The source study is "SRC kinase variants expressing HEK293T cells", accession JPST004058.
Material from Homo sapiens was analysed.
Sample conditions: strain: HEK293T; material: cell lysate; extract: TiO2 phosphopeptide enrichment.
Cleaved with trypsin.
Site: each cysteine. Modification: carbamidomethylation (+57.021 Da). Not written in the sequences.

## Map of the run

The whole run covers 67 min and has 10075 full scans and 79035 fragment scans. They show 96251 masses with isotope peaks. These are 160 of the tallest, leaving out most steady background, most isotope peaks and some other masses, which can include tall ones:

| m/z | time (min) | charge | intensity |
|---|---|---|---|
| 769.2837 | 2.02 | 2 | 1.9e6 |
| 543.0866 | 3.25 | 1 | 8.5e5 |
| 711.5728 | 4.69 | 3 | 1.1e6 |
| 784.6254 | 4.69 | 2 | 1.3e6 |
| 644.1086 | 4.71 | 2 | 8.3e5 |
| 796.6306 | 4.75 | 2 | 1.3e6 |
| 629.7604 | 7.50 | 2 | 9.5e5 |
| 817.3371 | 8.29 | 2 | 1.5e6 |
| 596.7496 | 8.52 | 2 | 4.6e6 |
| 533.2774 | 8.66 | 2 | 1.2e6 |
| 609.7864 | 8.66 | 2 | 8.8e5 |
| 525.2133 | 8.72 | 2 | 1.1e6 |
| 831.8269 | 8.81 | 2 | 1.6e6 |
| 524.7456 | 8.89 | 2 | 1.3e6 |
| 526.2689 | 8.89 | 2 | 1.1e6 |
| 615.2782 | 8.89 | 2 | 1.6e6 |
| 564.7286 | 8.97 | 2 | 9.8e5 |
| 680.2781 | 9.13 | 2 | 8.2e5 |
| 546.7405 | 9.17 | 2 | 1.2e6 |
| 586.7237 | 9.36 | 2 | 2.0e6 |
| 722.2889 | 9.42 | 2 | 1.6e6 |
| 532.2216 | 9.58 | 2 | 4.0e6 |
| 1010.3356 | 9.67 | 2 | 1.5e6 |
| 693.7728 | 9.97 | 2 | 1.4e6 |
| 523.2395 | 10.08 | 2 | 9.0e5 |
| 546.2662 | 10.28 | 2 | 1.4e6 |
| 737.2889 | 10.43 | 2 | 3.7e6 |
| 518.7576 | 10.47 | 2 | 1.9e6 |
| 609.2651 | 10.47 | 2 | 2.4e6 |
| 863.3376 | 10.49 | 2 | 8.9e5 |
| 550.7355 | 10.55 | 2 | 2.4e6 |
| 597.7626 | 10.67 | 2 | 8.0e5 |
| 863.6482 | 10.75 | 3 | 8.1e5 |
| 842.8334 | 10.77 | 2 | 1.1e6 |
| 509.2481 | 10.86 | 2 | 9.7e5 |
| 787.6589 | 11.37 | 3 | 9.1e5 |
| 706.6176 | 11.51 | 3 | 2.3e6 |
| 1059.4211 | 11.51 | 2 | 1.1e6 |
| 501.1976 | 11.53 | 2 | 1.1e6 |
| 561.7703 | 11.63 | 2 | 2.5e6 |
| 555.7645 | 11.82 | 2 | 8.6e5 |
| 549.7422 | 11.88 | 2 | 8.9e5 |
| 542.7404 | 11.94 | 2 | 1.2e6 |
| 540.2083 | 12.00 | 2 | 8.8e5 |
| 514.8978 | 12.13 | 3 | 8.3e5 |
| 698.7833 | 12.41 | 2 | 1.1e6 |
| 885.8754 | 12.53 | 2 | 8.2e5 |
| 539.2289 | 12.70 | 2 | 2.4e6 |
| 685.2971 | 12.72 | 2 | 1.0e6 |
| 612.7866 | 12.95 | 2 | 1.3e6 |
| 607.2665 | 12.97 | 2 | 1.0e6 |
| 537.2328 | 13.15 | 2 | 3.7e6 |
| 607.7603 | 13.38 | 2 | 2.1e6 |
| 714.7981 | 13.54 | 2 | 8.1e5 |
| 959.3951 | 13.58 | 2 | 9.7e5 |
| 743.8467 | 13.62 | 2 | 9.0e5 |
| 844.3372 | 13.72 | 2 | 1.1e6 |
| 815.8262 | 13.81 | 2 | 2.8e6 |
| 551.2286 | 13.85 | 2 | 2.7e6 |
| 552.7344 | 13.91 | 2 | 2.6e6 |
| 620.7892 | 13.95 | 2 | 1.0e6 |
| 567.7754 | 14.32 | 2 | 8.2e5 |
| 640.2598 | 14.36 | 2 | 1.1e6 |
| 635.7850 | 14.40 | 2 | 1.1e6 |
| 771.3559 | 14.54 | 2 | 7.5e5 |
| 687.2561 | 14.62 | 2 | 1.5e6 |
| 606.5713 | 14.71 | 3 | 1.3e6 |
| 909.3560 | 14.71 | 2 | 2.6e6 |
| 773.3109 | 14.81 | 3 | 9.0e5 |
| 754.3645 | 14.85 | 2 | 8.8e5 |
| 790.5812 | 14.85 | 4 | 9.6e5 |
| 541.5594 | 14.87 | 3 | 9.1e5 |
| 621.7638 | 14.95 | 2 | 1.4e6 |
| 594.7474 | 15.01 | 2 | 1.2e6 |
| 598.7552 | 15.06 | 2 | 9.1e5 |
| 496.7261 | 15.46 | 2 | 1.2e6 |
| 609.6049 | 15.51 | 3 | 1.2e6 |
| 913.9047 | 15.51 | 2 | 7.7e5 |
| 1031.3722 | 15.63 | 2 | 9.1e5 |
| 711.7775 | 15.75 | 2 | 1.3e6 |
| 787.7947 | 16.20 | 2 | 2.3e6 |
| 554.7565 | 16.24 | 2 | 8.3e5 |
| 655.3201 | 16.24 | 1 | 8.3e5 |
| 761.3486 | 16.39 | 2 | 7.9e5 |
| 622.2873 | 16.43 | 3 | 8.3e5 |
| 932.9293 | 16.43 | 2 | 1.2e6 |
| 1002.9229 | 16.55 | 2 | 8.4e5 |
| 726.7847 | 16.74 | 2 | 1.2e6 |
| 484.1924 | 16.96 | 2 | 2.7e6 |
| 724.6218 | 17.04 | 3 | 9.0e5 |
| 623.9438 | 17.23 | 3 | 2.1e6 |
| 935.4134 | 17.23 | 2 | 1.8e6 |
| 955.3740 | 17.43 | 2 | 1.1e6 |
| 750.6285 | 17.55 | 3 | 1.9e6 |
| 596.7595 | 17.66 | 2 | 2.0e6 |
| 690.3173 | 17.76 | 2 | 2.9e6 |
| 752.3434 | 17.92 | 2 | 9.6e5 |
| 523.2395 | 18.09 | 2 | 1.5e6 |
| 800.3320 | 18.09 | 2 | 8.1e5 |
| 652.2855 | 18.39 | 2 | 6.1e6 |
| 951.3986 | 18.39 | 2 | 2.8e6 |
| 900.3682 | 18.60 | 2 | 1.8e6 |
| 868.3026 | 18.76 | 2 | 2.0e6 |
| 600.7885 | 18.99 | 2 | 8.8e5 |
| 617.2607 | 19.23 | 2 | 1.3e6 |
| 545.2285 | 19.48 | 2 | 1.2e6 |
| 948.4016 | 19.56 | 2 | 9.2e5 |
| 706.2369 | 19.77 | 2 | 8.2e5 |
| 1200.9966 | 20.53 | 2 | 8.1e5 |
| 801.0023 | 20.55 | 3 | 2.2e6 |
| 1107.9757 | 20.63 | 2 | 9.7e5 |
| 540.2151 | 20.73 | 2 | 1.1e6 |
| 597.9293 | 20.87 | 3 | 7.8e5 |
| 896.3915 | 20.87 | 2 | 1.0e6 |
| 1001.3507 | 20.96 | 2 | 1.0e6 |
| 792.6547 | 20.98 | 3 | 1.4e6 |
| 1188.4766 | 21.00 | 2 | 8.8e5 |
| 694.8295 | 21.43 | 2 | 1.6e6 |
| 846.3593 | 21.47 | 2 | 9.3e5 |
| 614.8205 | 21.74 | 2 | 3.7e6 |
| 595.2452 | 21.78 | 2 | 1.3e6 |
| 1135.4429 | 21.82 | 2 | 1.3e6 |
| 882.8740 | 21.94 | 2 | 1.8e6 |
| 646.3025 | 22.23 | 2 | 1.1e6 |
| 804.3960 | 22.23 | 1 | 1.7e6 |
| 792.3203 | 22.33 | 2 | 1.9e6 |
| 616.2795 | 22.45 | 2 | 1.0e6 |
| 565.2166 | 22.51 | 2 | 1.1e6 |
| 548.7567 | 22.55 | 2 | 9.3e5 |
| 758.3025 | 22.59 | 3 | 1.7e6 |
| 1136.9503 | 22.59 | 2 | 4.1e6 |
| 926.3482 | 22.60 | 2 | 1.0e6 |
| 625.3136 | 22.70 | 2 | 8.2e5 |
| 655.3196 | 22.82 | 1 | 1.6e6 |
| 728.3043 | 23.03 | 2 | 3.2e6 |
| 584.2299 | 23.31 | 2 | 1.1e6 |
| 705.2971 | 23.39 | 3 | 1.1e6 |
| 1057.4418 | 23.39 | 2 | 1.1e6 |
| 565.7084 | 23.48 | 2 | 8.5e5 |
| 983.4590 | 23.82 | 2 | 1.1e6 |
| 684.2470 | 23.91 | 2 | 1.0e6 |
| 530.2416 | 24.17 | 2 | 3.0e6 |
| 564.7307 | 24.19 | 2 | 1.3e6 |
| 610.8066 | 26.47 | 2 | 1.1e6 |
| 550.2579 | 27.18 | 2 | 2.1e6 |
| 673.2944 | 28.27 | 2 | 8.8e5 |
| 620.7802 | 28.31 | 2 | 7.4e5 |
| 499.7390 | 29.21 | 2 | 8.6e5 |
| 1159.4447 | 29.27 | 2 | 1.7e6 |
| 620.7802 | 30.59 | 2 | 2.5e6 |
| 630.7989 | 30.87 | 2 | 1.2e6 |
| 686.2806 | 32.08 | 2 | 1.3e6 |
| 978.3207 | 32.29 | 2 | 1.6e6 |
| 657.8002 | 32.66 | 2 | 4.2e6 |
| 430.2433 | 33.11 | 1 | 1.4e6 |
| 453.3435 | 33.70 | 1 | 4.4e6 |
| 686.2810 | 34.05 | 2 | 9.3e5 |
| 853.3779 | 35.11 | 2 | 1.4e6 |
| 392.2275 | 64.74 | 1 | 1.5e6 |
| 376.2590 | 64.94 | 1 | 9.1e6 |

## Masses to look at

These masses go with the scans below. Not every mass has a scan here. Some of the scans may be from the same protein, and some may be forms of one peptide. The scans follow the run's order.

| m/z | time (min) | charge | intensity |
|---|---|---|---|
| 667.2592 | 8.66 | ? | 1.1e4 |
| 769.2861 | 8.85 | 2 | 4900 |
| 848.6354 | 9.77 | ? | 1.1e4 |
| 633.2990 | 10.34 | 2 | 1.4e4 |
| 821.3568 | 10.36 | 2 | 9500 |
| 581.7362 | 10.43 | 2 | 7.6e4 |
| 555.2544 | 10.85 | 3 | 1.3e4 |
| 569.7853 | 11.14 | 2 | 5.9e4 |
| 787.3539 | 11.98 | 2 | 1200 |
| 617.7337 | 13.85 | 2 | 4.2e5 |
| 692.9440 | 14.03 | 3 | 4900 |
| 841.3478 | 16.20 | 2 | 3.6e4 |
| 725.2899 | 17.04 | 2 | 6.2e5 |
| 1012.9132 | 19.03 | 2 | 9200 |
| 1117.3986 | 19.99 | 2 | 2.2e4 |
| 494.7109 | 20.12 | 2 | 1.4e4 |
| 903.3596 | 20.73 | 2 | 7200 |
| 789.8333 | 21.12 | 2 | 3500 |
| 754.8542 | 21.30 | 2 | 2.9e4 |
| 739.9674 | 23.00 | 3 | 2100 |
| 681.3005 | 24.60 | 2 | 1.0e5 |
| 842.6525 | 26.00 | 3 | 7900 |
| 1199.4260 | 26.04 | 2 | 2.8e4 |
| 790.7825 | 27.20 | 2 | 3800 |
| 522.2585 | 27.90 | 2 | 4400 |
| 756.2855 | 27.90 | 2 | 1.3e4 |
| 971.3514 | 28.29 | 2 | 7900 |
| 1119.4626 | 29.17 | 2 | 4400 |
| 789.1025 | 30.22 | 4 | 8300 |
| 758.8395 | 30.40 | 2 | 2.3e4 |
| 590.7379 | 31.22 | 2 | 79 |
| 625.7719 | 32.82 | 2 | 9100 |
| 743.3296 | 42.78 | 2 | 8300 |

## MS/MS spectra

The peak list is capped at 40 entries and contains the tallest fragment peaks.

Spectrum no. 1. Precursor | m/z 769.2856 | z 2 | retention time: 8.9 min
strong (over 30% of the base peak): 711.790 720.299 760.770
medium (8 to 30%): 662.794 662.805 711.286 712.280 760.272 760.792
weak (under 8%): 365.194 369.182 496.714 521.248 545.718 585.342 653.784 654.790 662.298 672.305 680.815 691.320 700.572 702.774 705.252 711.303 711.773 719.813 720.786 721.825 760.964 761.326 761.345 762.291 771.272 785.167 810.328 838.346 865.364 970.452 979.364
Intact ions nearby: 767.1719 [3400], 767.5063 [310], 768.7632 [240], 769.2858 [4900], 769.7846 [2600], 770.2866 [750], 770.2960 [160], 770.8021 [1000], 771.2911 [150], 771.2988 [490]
Suggested sequence: QGDEES[Phospho]ENS[Phospho]VKR (probable, 90%)
Source protein: Adenylate cyclase type 9 (ADCY9, O60503)
Peak identities:
- precursor-NH3^2, 760.770
- precursor-H3PO4^2, 720.299
- precursor-H2O^2, 760.272
- y5-H3PO4, 585.342
- y7, 979.364
- y11^2, 705.252

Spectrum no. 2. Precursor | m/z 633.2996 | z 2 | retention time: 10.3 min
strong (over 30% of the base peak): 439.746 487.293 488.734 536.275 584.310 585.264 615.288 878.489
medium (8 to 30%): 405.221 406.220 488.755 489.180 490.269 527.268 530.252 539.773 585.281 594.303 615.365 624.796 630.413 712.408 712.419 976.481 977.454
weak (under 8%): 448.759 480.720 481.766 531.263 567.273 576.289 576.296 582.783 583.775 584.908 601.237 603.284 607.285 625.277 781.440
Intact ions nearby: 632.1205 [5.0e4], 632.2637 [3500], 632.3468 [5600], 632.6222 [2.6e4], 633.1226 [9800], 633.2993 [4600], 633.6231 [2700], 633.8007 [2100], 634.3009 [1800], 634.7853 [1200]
Suggested sequence: TSTPS[Phospho]PQPSKR (confident, 99%)
Source protein: Structural maintenance of chromosomes protein 5 (SMC5, Q8IY18)
Peak identities:
- precursor-H3PO4^2, 584.310
- y8-H3PO4^2, 439.746
- y8^2, 488.734
- y8-H3PO4, 878.489
- y4, 487.293
- y6, 712.408
- y9-H3PO4^2, 490.269
- y9-H2O^2, 530.252
- y5, 615.365
- precursor-NH3^2, 624.796
- y10^2, 582.783
- y7-H3PO4, 781.440

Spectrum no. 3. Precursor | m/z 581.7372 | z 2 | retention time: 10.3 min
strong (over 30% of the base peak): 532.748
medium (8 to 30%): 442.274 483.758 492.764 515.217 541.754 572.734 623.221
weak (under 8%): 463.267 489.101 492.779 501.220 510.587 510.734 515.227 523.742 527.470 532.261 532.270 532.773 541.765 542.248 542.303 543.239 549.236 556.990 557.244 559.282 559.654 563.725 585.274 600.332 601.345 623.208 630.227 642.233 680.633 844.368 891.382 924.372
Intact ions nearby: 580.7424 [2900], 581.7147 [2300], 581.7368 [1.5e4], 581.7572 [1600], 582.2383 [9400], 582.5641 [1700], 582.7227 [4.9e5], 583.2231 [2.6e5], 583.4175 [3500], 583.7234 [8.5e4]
Suggested sequence: T[Phospho]RSES[Phospho]PAVR (unlikely, 30%); or TRS[Phospho]ES[Phospho]PAVR (unlikely, 25%)
Same sequence; the site is what is uncertain.
Source protein: DNA (cytosine-5)-methyltransferase 3B (DNMT3B, Q9UBC3), if the peptide is right
Peak identities under the best match:
- precursor-H3PO4^2, 532.748
- b5-H3PO4, 623.221
- precursor-H2O^2, 572.734
- y4, 442.274

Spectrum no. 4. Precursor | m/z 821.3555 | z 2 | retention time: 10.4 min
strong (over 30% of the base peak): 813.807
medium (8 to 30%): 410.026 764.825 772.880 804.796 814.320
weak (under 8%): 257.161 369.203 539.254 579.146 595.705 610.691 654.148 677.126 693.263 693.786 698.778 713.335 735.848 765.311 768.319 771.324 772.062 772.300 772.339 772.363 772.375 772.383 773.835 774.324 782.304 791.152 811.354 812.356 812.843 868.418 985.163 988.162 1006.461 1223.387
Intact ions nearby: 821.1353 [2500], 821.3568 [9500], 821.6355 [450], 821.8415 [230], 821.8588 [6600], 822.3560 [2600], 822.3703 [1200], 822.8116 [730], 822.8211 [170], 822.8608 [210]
Suggested sequence: KQPDSPAGSTTS[Phospho]EEK (unlikely, 20%); or KQPDS[Phospho]PAGSTTSEEK (unlikely, 20%); or KQPDSPAGST[Phospho]TSEEK (unlikely, 10%); or KQPDSPAGSTT[Phospho]SEEK (unlikely, 10%)
Same sequence; the site is what is uncertain.
Source protein: Teashirt homolog 1 (TSHZ1, Q6ZSZ6), if the peptide is right
Peak identities under the best match:
- precursor-H3PO4^2, 772.363
- y13^2, 693.263
- b5-NH3, 539.254
- precursor-H2O^2, 812.356
- precursor-NH3^2, 812.843
- b9, 868.418
- b2, 257.161

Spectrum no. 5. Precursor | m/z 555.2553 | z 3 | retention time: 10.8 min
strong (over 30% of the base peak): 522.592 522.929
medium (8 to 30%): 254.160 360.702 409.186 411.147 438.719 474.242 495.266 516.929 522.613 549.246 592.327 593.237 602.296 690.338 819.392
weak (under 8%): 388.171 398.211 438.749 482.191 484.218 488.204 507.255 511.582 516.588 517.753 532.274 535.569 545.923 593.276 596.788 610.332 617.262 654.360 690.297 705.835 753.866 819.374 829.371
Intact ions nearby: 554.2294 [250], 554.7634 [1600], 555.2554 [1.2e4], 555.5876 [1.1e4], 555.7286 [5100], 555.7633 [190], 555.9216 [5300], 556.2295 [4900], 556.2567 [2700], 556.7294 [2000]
Suggested sequence: RPLS[Phospho]SSHEASEGQAK (possible, 40%); or RPLSSS[Phospho]HEASEGQAK (unlikely, 30%); or RPLSS[Phospho]SHEASEGQAK (unlikely, 20%)
Same sequence; the site is what is uncertain.
Source protein: Phosphatase and actin regulator 4 (PHACTR4, Q8IZ21)
Peak identities under the best match:
- precursor-H3PO4^3 iso1, 522.929
- precursor-H3PO4^3, 522.592
- b9-H3PO4^2, 474.242
- b2, 254.160
- b8-H3PO4^2, 438.719
- precursor-H2O^3, 549.246
- y7, 690.338
- y8, 819.392
- b10-H3PO4^2, 517.753
- b6-H2O, 690.297
- y5, 532.274
- b6-H3PO4, 610.332

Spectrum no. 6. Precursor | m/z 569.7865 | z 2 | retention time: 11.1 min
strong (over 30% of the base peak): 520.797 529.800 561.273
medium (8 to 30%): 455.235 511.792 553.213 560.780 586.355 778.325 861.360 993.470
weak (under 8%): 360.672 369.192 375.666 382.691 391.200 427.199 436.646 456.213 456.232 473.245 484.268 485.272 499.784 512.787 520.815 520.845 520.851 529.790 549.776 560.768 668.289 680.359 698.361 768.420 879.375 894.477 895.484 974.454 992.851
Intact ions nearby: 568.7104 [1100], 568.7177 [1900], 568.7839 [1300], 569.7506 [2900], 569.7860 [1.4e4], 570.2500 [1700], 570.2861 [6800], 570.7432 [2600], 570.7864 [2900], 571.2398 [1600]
Suggested sequence: TRQS[Phospho]PQTLK (probable, 95%)
Source protein: Serine/threonine-protein kinase VRK3 (VRK3, Q8IV63)
Peak identities:
- precursor-H3PO4^2, 520.797
- precursor-NH3^2, 561.273
- y5, 586.355
- precursor-H2O^2, 560.780
- b4, 553.213
- b6, 778.325
- b4-H3PO4, 455.235
- b7-H2O, 861.360
- b6-H3PO4, 680.359
- b7-H3PO4^2, 391.200
- b8-H2O, 974.454
- b8-H3PO4 iso1, 895.484
- b7, 879.375
- b3-NH3, 369.192
- b8-H3PO4, 894.477

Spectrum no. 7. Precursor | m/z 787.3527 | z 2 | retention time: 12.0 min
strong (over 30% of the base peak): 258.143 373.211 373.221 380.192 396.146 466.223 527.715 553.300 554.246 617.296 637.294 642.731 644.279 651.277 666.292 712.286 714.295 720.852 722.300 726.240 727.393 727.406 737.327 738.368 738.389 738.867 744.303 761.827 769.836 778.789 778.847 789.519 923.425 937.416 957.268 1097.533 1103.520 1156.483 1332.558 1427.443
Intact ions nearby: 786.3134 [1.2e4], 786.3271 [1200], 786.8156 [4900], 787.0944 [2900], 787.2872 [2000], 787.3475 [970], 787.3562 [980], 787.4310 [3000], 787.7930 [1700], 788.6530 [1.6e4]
Suggested sequence: LEHEQASQPT[Phospho]PEK (confident, 99%)
Source protein: Dystrobrevin alpha (DTNA, Q9Y4J8) (or a close relative)
Peak identities:
- b8, 923.425
- precursor-H3PO4^2 iso1, 738.867
- y11-H3PO4^2, 617.296
- b12^2, 714.295
- y11^2, 666.292
- precursor-NH3^2, 778.847
- y12-NH3^2, 722.300
- b5, 637.294
- y3, 373.211
- y2-H2O, 258.143
- y5-H3PO4, 553.300
- b10-H3PO4, 1103.520
- y5, 651.277
- b3, 380.192
- precursor-H3PO4^2, 738.368
- y8, 937.416

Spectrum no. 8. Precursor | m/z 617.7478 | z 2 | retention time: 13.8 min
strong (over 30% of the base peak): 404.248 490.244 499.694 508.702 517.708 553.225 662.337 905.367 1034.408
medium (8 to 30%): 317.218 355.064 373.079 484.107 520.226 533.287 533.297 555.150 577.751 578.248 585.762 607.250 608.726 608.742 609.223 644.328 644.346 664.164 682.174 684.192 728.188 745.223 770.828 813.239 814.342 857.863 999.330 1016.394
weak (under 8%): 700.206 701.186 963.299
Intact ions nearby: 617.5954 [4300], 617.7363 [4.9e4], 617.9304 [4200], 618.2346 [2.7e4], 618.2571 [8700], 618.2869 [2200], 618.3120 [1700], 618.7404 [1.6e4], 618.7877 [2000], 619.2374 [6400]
Suggested sequence: EAEY[Phospho]EESVAK (confident, 99%)
Source protein: WD repeat-containing protein 3 (WDR3, Q9UNX4)
Peak identities:
- y8-H2O^2, 508.702
- y7, 905.367
- y8^2, 517.708
- y6, 662.337
- y4, 404.248
- y8, 1034.408
- y9^2, 553.225
- b4-H2O, 555.150
- internal EY[Phospho], 373.079
- y3, 317.218
- precursor-H2O^2, 608.742
- y5, 533.297
- b5-H2O, 684.192
- y6-H2O, 644.328
- y8-H2O, 1016.394
- b8-H2O, 999.330
- b6-H2O, 813.239

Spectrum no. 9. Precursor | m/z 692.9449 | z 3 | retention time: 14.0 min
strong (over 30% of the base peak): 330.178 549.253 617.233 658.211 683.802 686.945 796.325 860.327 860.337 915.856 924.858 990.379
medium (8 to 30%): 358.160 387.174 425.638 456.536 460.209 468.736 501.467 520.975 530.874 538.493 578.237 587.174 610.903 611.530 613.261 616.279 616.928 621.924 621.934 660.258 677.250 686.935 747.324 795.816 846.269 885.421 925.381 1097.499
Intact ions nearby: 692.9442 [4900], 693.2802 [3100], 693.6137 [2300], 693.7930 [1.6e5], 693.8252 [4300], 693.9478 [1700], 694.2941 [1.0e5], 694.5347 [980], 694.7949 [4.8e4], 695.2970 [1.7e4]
Suggested sequence: VEEEGS[Phospho]PGDPDHEASTQGR (probable, 90%)
Source protein: Opioid growth factor receptor (OGFR, Q9NZT2)
Peak identities:
- y17^2, 924.858
- y10^2, 549.253
- y13^2, 683.802
- y17-H2O^2, 915.856
- y16^2, 860.337
- b3, 358.160
- y15^2, 795.816
- y8, 885.421
- y10, 1097.499
- precursor-H2O^3, 686.935

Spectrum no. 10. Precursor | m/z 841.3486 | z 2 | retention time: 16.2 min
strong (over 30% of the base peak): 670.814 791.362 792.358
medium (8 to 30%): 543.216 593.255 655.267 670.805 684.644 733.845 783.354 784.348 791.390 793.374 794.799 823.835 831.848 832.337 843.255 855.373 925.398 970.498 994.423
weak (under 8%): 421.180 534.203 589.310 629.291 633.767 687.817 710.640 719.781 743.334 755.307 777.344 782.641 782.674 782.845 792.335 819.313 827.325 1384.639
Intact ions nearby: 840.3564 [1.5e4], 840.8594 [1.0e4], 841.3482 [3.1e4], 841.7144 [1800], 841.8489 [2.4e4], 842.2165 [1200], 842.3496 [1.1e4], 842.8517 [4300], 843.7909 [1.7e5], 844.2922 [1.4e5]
Suggested sequence: SSS[Phospho]PRGEASSLNGESH (possible, 45%); or S[Phospho]SSPRGEASSLNGESH (unlikely, 10%)
Same sequence; the site is what is uncertain.
Source protein: YY1-associated factor 2 (YAF2, Q8IY57), if the peptide is right
Peak identities under the best match:
- precursor-H3PO4^2, 792.358
- y13^2, 670.814
- y5, 543.216
- precursor-H2O^2, 832.337
- b15-NH3^2, 755.307
- y7, 743.334

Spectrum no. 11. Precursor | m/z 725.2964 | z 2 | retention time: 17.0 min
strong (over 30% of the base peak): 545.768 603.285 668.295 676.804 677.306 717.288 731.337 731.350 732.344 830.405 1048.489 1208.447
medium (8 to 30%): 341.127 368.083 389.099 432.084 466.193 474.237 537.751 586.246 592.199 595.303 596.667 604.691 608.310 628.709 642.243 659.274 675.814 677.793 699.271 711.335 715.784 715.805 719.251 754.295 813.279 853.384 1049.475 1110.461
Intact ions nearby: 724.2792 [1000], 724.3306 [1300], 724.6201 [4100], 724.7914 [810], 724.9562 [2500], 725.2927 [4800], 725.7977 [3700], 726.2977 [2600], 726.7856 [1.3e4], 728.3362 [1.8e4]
Suggested sequence: TGY[Phospho]SMVQENGQR (likely, 65%); or T[Phospho]GYSMVQENGQR (unlikely, 20%)
Same sequence; the site is what is uncertain.
Source protein: RNA-binding protein 47 (RBM47, A0AV96)
Peak identities under the best match:
- y7, 830.405
- y9, 1048.489
- y6, 731.337
- y5, 603.285
- b6, 719.251
- y4, 474.237

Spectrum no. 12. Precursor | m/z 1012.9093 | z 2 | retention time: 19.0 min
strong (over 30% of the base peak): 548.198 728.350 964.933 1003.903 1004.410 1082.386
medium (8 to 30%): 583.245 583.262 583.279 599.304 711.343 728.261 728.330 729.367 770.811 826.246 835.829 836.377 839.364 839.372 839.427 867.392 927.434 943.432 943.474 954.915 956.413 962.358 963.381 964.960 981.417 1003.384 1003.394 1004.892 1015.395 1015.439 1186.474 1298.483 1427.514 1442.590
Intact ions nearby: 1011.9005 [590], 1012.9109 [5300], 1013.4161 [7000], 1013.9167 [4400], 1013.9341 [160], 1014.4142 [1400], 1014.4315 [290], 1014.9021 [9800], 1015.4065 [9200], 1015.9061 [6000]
Suggested sequence: INEELESQY[Phospho]QQSM[Oxidation]DSK (probable, 90%)
Source protein: Small acidic protein (SMAP, O00193)
Peak identities:
- precursor-NH3^2, 1004.410
- y8, 1082.386
- precursor-H2O^2, 1003.903
- b6, 728.350
- y5, 583.245
- b8, 943.432
- y7, 839.364
- b9, 1186.474
- b5, 599.304
- b11, 1442.590

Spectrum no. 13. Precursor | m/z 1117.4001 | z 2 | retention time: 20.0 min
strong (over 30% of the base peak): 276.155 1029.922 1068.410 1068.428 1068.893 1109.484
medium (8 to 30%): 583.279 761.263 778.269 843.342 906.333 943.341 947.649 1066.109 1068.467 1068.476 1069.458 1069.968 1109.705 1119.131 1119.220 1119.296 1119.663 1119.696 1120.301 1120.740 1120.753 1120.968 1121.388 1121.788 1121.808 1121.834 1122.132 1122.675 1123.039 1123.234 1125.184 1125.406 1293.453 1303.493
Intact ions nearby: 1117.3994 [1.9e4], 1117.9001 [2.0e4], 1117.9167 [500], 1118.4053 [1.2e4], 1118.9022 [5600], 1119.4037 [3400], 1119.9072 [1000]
Suggested sequence: [Gln->pyro-Glu]-QVTRDY[Phospho]DEEEQGY[Phospho]DSEK (probable, 85%)
Source protein: Serine/arginine-rich splicing factor 11 (SRSF11, Q05519)
Peak identities:
- precursor-H3PO4^2, 1068.410
- y2, 276.155
- y7, 906.333
- b5, 583.279
- y6, 778.269
- y10, 1293.453

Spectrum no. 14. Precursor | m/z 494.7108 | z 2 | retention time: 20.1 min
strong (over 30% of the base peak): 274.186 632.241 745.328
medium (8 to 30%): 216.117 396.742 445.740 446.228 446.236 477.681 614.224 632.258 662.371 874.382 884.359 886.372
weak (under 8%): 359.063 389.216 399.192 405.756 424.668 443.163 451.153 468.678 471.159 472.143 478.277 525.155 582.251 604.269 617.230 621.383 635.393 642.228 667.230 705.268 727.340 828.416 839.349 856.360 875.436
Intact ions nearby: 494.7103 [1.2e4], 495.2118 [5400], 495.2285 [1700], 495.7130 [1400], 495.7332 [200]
Suggested sequence: NEIY[Phospho]DVR (confident, 99%)
Source protein: Structural maintenance of chromosomes protein 6 (SMC6, Q96SB8)
Peak identities:
- y4, 632.241
- y5, 745.328
- y2, 274.186
- y6, 874.382
- y4-H2O, 614.224
- y3, 389.216
- y6-H2O, 856.360
- internal Y[Phospho]D, 359.063

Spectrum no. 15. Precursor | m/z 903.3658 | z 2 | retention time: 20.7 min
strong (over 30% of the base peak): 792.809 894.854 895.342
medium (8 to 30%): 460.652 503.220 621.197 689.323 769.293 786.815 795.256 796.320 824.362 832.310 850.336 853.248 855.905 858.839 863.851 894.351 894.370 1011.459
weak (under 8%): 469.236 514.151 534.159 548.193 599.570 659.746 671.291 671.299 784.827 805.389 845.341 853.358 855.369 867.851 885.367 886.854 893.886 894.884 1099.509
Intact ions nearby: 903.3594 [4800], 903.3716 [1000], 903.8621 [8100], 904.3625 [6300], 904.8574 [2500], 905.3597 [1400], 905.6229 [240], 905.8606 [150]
Suggested sequence: TNWTGHGGTVSSSSY[Phospho]NA (unlikely, 25%); or TNWTGHGGTVSSSS[Phospho]YNA (unlikely, 15%); or TNWTGHGGTVS[Phospho]SSSYNA (unlikely, 15%); or TNWTGHGGTVSS[Phospho]SSYNA (unlikely, 10%)
Same sequence; the site is what is uncertain.
Source protein: 6-phosphogluconate dehydrogenase, decarboxylating (PGD, P52209), if the peptide is right
Peak identities under the best match:
- precursor-NH3^2, 894.854
- b15-H2O^2, 792.809
- b16^2, 858.839
- b10, 1011.459
- b9-H2O, 894.370
- y7, 795.256
- b16-NH3^2, 850.336
- precursor-H2O^2, 894.351
- b4, 503.220
- y15-H2O^2, 786.815
- y5, 621.197
- b14-H2O^2, 671.291
- y4, 534.159

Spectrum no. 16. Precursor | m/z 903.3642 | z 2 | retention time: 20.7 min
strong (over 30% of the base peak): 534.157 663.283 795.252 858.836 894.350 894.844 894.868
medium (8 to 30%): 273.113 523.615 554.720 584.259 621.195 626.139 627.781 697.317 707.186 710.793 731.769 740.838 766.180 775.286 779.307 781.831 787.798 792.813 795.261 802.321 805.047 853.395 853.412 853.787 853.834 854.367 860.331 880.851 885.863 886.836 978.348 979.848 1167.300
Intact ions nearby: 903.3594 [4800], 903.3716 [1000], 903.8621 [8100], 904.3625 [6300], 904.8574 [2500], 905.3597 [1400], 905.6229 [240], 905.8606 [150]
Suggested sequence: TNWTGHGGTVSSSSY[Phospho]NA (unlikely, 30%); or TNWTGHGGTVS[Phospho]SSSYNA (unlikely, 5%); or TNWTGHGGT[Phospho]VSSSSYNA (unlikely, 5%)
Same sequence; the site is what is uncertain.
Source protein: 6-phosphogluconate dehydrogenase, decarboxylating (PGD, P52209), if the peptide is right
Peak identities under the best match:
- precursor-NH3^2, 894.844
- y7, 795.252
- b16^2, 858.836
- precursor-H2O^2, 894.350
- y4, 534.157
- b12-H2O^2, 584.259
- precursor-H3PO4^2, 854.367
- y5, 621.195
- b13-H2O^2, 627.781
- b6, 697.317
- y9-NH3, 978.348
- b15-H2O^2, 792.813

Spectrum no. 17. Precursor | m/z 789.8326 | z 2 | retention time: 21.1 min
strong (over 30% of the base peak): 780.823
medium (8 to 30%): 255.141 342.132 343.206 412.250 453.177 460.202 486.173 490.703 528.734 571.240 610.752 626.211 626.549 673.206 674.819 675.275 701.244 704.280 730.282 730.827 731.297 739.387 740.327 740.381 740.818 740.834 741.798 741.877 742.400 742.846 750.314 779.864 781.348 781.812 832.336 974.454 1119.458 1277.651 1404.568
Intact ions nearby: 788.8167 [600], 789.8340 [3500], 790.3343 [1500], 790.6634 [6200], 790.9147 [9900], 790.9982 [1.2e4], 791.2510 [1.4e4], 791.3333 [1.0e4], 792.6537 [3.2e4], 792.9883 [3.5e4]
Suggested sequence: QTETEM[Oxidation]LY[Phospho]GSAPR (likely, 65%); or QTETEM[Oxidation]LYGS[Phospho]APR (unlikely, 25%)
Same sequence; the site is what is uncertain.
Source protein: Protein regulator of cytokinesis 1 (PRC1, O43663)
Peak identities under the best match:
- precursor-H2O^2, 780.823
- b4, 460.202
- y3, 343.206
- precursor-H3PO4^2, 740.834
- b7-NH3, 832.336
- b5-H2O, 571.240
- y11^2, 675.275
- y9, 1119.458
- y10^2, 610.752
- y6, 730.282
- b3-NH3, 342.132
- y2-NH3, 255.141

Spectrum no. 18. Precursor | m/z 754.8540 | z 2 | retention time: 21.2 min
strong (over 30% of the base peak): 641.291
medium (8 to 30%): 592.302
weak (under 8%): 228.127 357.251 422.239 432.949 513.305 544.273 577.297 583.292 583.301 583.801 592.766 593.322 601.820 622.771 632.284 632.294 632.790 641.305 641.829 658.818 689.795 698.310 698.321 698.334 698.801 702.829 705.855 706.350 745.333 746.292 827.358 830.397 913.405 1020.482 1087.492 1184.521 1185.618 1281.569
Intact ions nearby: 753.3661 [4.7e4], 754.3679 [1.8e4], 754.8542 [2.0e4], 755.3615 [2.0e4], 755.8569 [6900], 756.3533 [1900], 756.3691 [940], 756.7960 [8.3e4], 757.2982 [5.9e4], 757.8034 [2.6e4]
Suggested sequence: INPPSSGGTSSS[Phospho]PIK (likely, 70%); or INPPSSGGTSS[Phospho]SPIK (unlikely, 20%); or INPPSSGGTS[Phospho]SSPIK (unlikely, 5%)
Same sequence; the site is what is uncertain.
Source protein: POU domain, class 2, transcription factor 1 (POU2F1, P14859)
Peak identities under the best match:
- y13^2, 641.291
- y13-H3PO4^2, 592.302
- y6, 698.310
- y12, 1184.521
- y13, 1281.569
- y12^2, 592.766
- y13-H2O^2 iso1, 632.790
- y9, 913.405
- b4, 422.239
- y13-H2O^2, 632.284
- y14-NH3^2, 689.795
- y5-H3PO4, 513.305
- y3, 357.251
- precursor-H3PO4^2, 705.855

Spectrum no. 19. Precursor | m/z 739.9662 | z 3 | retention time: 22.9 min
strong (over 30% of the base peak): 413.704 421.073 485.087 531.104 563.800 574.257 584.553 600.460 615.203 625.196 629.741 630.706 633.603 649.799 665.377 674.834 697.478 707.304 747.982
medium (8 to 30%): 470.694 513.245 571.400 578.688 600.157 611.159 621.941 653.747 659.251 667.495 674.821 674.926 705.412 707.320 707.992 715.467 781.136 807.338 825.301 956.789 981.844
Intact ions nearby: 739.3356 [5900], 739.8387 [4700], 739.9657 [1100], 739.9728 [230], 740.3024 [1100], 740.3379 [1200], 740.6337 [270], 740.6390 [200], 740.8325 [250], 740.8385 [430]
Suggested sequence: SRDAT[Phospho]PPVS[Phospho]PINM[Oxidation]EDQER (possible, 40%); or S[Phospho]RDATPPVS[Phospho]PINM[Oxidation]EDQER (unlikely, 15%)
Same sequence; the site is what is uncertain.
Source protein: Transcription factor JunB (JUNB, P17275), if the peptide is right
Peak identities under the best match:
- precursor-H3PO4^3, 707.304
- y9^2, 574.257
- y5-NH3, 659.251
- b5-H3PO4, 513.245

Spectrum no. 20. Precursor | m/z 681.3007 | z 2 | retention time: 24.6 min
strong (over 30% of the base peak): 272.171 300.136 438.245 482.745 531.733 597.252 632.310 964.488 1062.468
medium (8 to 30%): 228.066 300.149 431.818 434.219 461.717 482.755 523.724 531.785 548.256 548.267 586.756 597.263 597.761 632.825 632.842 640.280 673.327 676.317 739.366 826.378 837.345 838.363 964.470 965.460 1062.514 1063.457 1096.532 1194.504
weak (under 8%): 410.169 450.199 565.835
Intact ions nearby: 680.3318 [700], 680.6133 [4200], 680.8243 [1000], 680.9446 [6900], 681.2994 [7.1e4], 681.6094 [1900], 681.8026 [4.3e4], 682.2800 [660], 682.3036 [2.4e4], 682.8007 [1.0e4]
Suggested sequence: PAMPQDSVPS[Phospho]PR (confident, 98%)
Source protein: ATP-citrate synthase (ACLY, P53396)
Peak identities:
- y9, 1062.468
- precursor-H3PO4^2, 632.310
- y9^2, 531.733
- y9-H3PO4^2, 482.745
- y9-H3PO4, 964.488
- b3, 300.136
- y2, 272.171
- y10^2, 597.252
- y4-H3PO4, 438.245
- b6, 640.280
- y10-H3PO4^2, 548.267
- y8-H3PO4^2, 434.219
- y7, 837.345
- b8, 826.378
- y7-H3PO4, 739.366
- y7-H2O^2, 410.169

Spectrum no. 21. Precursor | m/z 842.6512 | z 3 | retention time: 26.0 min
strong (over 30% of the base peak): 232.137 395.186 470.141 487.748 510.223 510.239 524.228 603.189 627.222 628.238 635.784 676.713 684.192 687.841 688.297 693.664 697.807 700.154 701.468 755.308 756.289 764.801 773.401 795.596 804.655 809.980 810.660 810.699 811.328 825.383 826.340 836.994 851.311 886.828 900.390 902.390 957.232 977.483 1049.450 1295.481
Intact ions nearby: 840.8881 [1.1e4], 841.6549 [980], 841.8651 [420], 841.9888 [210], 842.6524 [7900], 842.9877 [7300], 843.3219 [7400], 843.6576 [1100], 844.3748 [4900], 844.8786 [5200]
Suggested sequence: KVVDY[Phospho]SQFQES[Phospho]DDADEDYGR (likely, 65%); or KVVDY[Phospho]SQFQESDDADEDY[Phospho]GR (unlikely, 20%)
Same sequence; the site is what is uncertain.
Source protein: Nuclear ubiquitous casein and cyclin-dependent kinase substrate 1 (NUCKS1, Q9H1E3)
Peak identities under the best match:
- b7, 900.390
- y4, 510.223
- y2, 232.137
- b14^2, 886.828
- b6-NH3, 755.308
- b8^2, 524.228
- y11-H3PO4^2, 627.222
- y13-H3PO4^2, 764.801
- precursor-H3PO4^3, 809.980
- b13^2, 851.311
- y10-NH3^2, 603.189

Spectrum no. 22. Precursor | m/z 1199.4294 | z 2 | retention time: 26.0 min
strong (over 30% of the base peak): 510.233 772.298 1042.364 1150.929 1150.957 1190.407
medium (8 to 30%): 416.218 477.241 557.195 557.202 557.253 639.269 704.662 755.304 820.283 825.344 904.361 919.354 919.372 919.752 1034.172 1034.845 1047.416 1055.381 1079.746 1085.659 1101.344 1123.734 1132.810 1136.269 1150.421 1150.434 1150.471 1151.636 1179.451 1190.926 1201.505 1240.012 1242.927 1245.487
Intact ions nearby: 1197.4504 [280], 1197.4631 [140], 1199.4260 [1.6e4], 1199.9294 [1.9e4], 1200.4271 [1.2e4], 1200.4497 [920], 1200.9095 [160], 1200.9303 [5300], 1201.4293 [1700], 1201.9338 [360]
Suggested sequence: VVDY[Phospho]SQFQES[Phospho]DDADEDYGR (probable, 85%)
Source protein: Nuclear ubiquitous casein and cyclin-dependent kinase substrate 1 (NUCKS1, Q9H1E3)
Peak identities:
- y4, 510.233
- precursor-H2O^2, 1190.407
- b6, 772.298
- y9, 1055.381
- b10-H3PO4, 1245.487
- b8, 1047.416
- b4, 557.202
- precursor-H3PO4^2, 1150.434
- precursor-NH3^2, 1190.926
- y5, 639.269
- y7, 825.344
- b7, 919.354

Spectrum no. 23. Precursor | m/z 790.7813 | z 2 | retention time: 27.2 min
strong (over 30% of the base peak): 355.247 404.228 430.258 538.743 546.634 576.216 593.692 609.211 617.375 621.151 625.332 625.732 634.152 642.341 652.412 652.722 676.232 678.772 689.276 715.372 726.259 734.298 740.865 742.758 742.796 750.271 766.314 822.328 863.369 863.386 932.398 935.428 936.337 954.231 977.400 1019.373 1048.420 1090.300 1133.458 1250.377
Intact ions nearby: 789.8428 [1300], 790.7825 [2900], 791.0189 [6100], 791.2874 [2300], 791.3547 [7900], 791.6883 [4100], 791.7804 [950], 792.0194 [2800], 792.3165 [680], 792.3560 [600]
Suggested sequence: EFCNS[Phospho]PDCSAWK (confident, 99%)
Source protein: Nuclear envelope integral membrane protein 1 (NEMP1, O14524)
Peak identities:
- y7, 863.369
- y3, 404.228
- y8-H3PO4, 932.398
- y10^2, 652.722
- y6, 766.314
- b8, 1090.300
- y11^2, 726.259

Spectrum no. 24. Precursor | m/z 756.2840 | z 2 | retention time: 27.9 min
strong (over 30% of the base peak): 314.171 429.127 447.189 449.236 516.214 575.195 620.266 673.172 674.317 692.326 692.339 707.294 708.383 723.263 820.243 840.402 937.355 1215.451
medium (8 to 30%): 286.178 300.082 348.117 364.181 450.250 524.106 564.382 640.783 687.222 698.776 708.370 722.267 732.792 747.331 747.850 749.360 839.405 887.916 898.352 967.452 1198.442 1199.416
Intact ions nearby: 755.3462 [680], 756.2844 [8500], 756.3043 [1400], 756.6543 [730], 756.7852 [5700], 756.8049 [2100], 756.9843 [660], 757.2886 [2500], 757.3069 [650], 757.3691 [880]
Suggested sequence: VVDYSQFQES[Phospho]DD (confident, 99%)
Source protein: Nuclear ubiquitous casein and cyclin-dependent kinase substrate 1 (NUCKS1, Q9H1E3)
Peak identities:
- b6-H2O, 674.317
- y5, 673.172
- y8-H3PO4, 937.355
- b6, 692.326
- y6, 820.243
- y10-H3PO4, 1215.451
- precursor-H3PO4^2, 707.294
- b3, 314.171
- y5-H3PO4, 575.195
- b8, 967.452
- y6-H3PO4, 722.267
- a3, 286.178

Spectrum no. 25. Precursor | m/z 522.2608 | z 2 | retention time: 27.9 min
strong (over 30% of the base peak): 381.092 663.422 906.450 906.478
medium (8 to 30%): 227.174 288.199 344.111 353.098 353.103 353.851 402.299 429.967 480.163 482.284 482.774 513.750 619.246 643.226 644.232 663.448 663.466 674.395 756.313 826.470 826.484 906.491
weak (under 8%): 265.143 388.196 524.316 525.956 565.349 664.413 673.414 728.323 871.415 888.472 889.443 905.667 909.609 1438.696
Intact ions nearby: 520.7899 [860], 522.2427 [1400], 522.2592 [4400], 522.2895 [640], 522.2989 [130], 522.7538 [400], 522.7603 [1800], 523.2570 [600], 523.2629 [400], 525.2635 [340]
Suggested sequence: HY[Phospho]VYIIR (confident, 99%)
Source protein: SH3 and PX domain-containing protein 2B (SH3PXD2B, A1X283)
Peak identities:
- y6, 906.450
- y5, 663.422
- b2, 381.092
- b3, 480.163
- b5, 756.313
- b4, 643.226
- precursor-NH3^2, 513.750
- y2, 288.199
- internal II, 227.174
- a2, 353.103

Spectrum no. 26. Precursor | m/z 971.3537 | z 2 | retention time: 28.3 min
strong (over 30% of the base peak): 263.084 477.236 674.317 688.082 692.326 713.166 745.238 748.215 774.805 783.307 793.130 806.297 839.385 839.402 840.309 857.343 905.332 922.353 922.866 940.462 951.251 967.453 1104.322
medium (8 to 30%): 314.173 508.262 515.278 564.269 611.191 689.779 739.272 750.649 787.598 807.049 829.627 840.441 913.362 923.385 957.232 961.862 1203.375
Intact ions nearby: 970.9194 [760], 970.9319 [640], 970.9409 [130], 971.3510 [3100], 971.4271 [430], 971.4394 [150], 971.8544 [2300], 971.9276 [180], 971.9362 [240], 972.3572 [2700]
Relative to scan 24, this peptide measures about 430.14 Da heavier. Shared peaks include that scan's b3, b6 and b8.
Suggested sequence: VVDYSQFQES[Phospho]DDADED (confident, 99%)
Source protein: Nuclear ubiquitous casein and cyclin-dependent kinase substrate 1 (NUCKS1, Q9H1E3)
Peak identities:
- b6, 692.326
- b7, 839.402
- b8, 967.453
- y2, 263.084
- b6-H2O, 674.317
- precursor-H3PO4^2, 922.353
- b4, 477.236
- y8-H2O, 957.232
- b3, 314.173
- b5, 564.269

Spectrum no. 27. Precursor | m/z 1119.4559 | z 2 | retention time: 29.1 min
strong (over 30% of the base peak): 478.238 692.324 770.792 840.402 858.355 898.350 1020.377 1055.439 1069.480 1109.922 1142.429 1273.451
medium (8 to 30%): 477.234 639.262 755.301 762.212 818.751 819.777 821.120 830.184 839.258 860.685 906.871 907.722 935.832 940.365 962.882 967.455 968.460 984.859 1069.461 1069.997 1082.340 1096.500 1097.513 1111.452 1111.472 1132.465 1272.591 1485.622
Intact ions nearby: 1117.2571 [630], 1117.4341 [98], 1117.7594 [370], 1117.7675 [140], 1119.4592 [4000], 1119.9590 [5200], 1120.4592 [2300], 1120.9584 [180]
Relative to scan 26, this peptide measures about 296.20 Da heavier. The peaks in common include scan 26's b4, b6 and b8.
Suggested sequence: VVDYSQFQESDDADEDYGR (probable, 90%)
Source protein: Nuclear ubiquitous casein and cyclin-dependent kinase substrate 1 (NUCKS1, Q9H1E3)
Peak identities:
- b6, 692.324
- y10, 1142.429
- y17^2, 1020.377
- y16^2, 962.882
- y8, 940.365
- y5, 639.262
- b8 iso1, 968.460
- b9, 1096.500
- b4, 477.234
- b8, 967.455

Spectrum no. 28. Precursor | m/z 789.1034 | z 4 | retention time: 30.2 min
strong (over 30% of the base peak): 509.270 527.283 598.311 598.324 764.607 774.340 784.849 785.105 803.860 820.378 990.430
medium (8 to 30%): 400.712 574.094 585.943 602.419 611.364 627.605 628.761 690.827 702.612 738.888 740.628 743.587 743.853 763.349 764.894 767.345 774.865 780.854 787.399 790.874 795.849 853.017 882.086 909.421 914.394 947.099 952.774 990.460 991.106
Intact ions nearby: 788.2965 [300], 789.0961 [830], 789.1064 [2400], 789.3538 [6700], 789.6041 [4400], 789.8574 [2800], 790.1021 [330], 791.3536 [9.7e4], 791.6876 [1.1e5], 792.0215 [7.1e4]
Suggested sequence: SPQTLAPVGEDAMKT[Phospho]PS[Phospho]PAAEDAREPEAK (possible, 45%); or S[Phospho]PQTLAPVGEDAMKTPS[Phospho]PAAEDAREPEAK (unlikely, 15%)
Same sequence; the site is what is uncertain.
Source protein: Symplekin (SYMPK, Q92797), if the peptide is right
Peak identities under the best match:
- precursor-NH3^4, 784.849
- y14^2, 774.340
- b5-H2O, 509.270
- precursor-NH3^4 iso1, 785.105
- y27^3, 990.430
- b5, 527.283
- b15^2, 803.860
- b6, 598.324
- precursor-H3PO4^4, 764.607
- y28^4, 767.345
- y7^2, 400.712

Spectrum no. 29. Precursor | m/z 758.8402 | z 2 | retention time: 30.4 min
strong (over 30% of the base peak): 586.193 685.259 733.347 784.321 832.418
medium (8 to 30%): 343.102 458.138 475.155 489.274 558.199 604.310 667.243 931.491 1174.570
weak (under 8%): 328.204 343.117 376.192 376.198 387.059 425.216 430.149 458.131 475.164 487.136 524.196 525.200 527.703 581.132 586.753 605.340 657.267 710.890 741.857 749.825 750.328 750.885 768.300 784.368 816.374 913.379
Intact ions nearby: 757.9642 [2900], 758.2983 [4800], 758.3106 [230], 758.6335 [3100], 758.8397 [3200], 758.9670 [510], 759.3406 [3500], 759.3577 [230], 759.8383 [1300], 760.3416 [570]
Suggested sequence: VY[Phospho]DQVVEDLNSR (confident, 99%)
Source protein: RNA polymerase II subunit A C-terminal domain phosphatase SSU72 (SSU72, Q9NP77)
Peak identities:
- y7, 832.418
- y6, 733.347
- b4, 586.193
- b5, 685.259
- b6, 784.321
- y5, 604.310
- y8, 931.491
- y4, 489.274
- b2, 343.102
- b5-H2O, 667.243
- y10, 1174.570
- a4, 558.199
- b3, 458.131
- precursor-NH3^2, 750.328
- a5, 657.267
- y3, 376.192
- precursor-H2O^2, 749.825
- b7, 913.379

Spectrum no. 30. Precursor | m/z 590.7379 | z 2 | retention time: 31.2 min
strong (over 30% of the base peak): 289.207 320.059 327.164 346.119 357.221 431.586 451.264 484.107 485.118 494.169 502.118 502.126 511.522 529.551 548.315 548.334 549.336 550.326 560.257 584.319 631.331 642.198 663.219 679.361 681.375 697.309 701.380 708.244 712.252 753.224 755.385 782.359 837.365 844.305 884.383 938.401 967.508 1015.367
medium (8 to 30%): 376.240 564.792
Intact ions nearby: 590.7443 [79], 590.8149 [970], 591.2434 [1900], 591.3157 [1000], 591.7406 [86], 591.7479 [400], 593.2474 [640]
Suggested sequence: EY[Phospho]EMPLYR (unlikely, 35%)
Source protein: GREB1-like protein (GREB1L, Q9C091), if the peptide is right
Peak identities:
- y4, 548.315
- y5, 679.361
- b3-H2O, 484.107
- b3, 502.126
- y3, 451.264

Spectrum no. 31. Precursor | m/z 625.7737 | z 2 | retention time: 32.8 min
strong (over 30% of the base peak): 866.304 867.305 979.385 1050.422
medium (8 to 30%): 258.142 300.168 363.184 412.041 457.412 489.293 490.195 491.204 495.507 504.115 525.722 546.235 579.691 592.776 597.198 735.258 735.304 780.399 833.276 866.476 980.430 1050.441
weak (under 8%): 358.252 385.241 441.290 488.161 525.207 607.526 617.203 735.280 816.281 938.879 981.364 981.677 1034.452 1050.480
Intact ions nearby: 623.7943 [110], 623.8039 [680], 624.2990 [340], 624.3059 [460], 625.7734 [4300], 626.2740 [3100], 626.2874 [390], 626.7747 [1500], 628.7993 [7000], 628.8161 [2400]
Suggested sequence: SLALMY[Phospho]ESEK (confident, 99%)
Source protein: Synaptosomal-associated protein 29 (SNAP29, O95721)
Peak identities:
- y8, 1050.422
- y6 iso1, 867.305
- y6, 866.304
- y7, 979.385
- y5, 735.258
- y7^2, 490.195
- y8^2, 525.722
- y3, 363.184
- y2-H2O, 258.142
- b4, 385.241
- internal LMY[Phospho]E, 617.203
- internal LMY[Phospho], 488.161

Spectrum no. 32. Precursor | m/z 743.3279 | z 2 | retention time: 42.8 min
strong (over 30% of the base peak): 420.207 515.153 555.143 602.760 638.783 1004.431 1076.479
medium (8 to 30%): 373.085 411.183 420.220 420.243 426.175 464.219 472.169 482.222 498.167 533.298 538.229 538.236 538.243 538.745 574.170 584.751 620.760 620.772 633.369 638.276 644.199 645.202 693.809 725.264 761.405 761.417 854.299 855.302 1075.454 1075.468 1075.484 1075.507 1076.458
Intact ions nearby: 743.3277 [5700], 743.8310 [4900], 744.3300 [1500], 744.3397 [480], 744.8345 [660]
Suggested sequence: [Gln->pyro-Glu]-QVAEAY[Phospho]EVLSDAK (confident, 99%)
Source protein: DnaJ homolog subfamily B member 6 (DNAJB6, O75190) (or a close relative)
Peak identities:
- y4, 420.207
- y8, 1004.431
- y10^2, 602.760
- internal AEAY[Phospho], 515.153
- b7 iso1, 855.302
- b4, 411.183
- b7, 854.299
- y5, 533.298
- y9^2, 538.236
- b5, 482.222
- y7, 761.405
- y9, 1075.468
- b6, 725.264
- b5-H2O, 464.219
- y11^2, 638.276

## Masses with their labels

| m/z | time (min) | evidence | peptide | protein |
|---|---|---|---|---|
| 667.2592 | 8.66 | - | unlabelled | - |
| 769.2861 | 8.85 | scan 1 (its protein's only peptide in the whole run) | QGDEES[Phospho]ENS[Phospho]VKR | ADCY9 (rests on one peptide) |
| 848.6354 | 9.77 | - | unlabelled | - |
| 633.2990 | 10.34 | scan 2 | TSTPS[Phospho]PQPSKR | SMC5 |
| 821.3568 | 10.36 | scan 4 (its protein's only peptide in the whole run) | KQPDSPAGSTTS[Phospho]EEK (only a guess) | TSHZ1, if the peptide is right (rests on one peptide) |
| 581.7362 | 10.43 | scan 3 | T[Phospho]RSES[Phospho]PAVR (only a guess) | DNMT3B, if the peptide is right |
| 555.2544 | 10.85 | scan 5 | RPLS[Phospho]SSHEASEGQAK (site uncertain) | PHACTR4 |
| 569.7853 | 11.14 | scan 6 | TRQS[Phospho]PQTLK | VRK3 |
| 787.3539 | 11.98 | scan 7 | LEHEQASQPT[Phospho]PEK | DTNA (or a close relative) |
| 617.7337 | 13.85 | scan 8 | EAEY[Phospho]EESVAK | WDR3 |
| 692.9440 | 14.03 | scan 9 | VEEEGS[Phospho]PGDPDHEASTQGR | OGFR |
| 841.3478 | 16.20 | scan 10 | SSS[Phospho]PRGEASSLNGESH (only a guess) | YAF2, if the peptide is right |
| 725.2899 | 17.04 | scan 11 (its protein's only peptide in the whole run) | TGY[Phospho]SMVQENGQR (site uncertain) | RBM47 (rests on one peptide) |
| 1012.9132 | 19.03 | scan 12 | INEELESQY[Phospho]QQSM[Oxidation]DSK | SMAP |
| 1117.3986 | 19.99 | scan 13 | [Gln->pyro-Glu]-QVTRDY[Phospho]DEEEQGY[Phospho]DSEK | SRSF11 |
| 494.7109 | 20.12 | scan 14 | NEIY[Phospho]DVR | SMC6 |
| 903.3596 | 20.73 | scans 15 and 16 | TNWTGHGGTVSSSSY[Phospho]NA (only a guess) | PGD, if the peptide is right |
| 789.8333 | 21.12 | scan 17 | QTETEM[Oxidation]LY[Phospho]GSAPR (site uncertain) | PRC1 |
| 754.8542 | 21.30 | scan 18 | INPPSSGGTSSS[Phospho]PIK (site uncertain) | POU2F1 |
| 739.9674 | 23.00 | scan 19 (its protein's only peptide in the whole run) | SRDAT[Phospho]PPVS[Phospho]PINM[Oxidation]EDQER (only a guess) | JUNB, if the peptide is right (rests on one peptide) |
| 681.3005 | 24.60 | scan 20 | PAMPQDSVPS[Phospho]PR | ACLY |
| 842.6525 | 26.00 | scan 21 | KVVDY[Phospho]SQFQES[Phospho]DDADEDYGR (site uncertain) | NUCKS1 |
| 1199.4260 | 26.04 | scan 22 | VVDY[Phospho]SQFQES[Phospho]DDADEDYGR | NUCKS1 |
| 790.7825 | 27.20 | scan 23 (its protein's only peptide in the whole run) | EFCNS[Phospho]PDCSAWK | NEMP1 (rests on one peptide) |
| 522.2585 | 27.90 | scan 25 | HY[Phospho]VYIIR | SH3PXD2B |
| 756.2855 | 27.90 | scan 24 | VVDYSQFQES[Phospho]DD | NUCKS1 |
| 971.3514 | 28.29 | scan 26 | VVDYSQFQES[Phospho]DDADED | NUCKS1 |
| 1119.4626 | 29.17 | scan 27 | VVDYSQFQESDDADEDYGR | NUCKS1 |
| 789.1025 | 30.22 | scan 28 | SPQTLAPVGEDAMKT[Phospho]PS[Phospho]PAAEDAREPEAK (only a guess) | SYMPK, if the peptide is right |
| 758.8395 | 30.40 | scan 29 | VY[Phospho]DQVVEDLNSR | SSU72 |
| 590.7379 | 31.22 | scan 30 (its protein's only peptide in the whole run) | EY[Phospho]EMPLYR (only a guess) | GREB1L, if the peptide is right (rests on one peptide) |
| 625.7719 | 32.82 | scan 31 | SLALMY[Phospho]ESEK | SNAP29 |
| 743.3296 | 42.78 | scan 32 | [Gln->pyro-Glu]-QVAEAY[Phospho]EVLSDAK | DNAJB6 (or a close relative) |

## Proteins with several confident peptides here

- Scans 21, 22, 24, 26 and 27: 4 peptides of Nuclear ubiquitous casein and cyclin-dependent kinase substrate 1 (NUCKS1, Q9H1E3). These scans cover residues 9-28 of its 243 residues.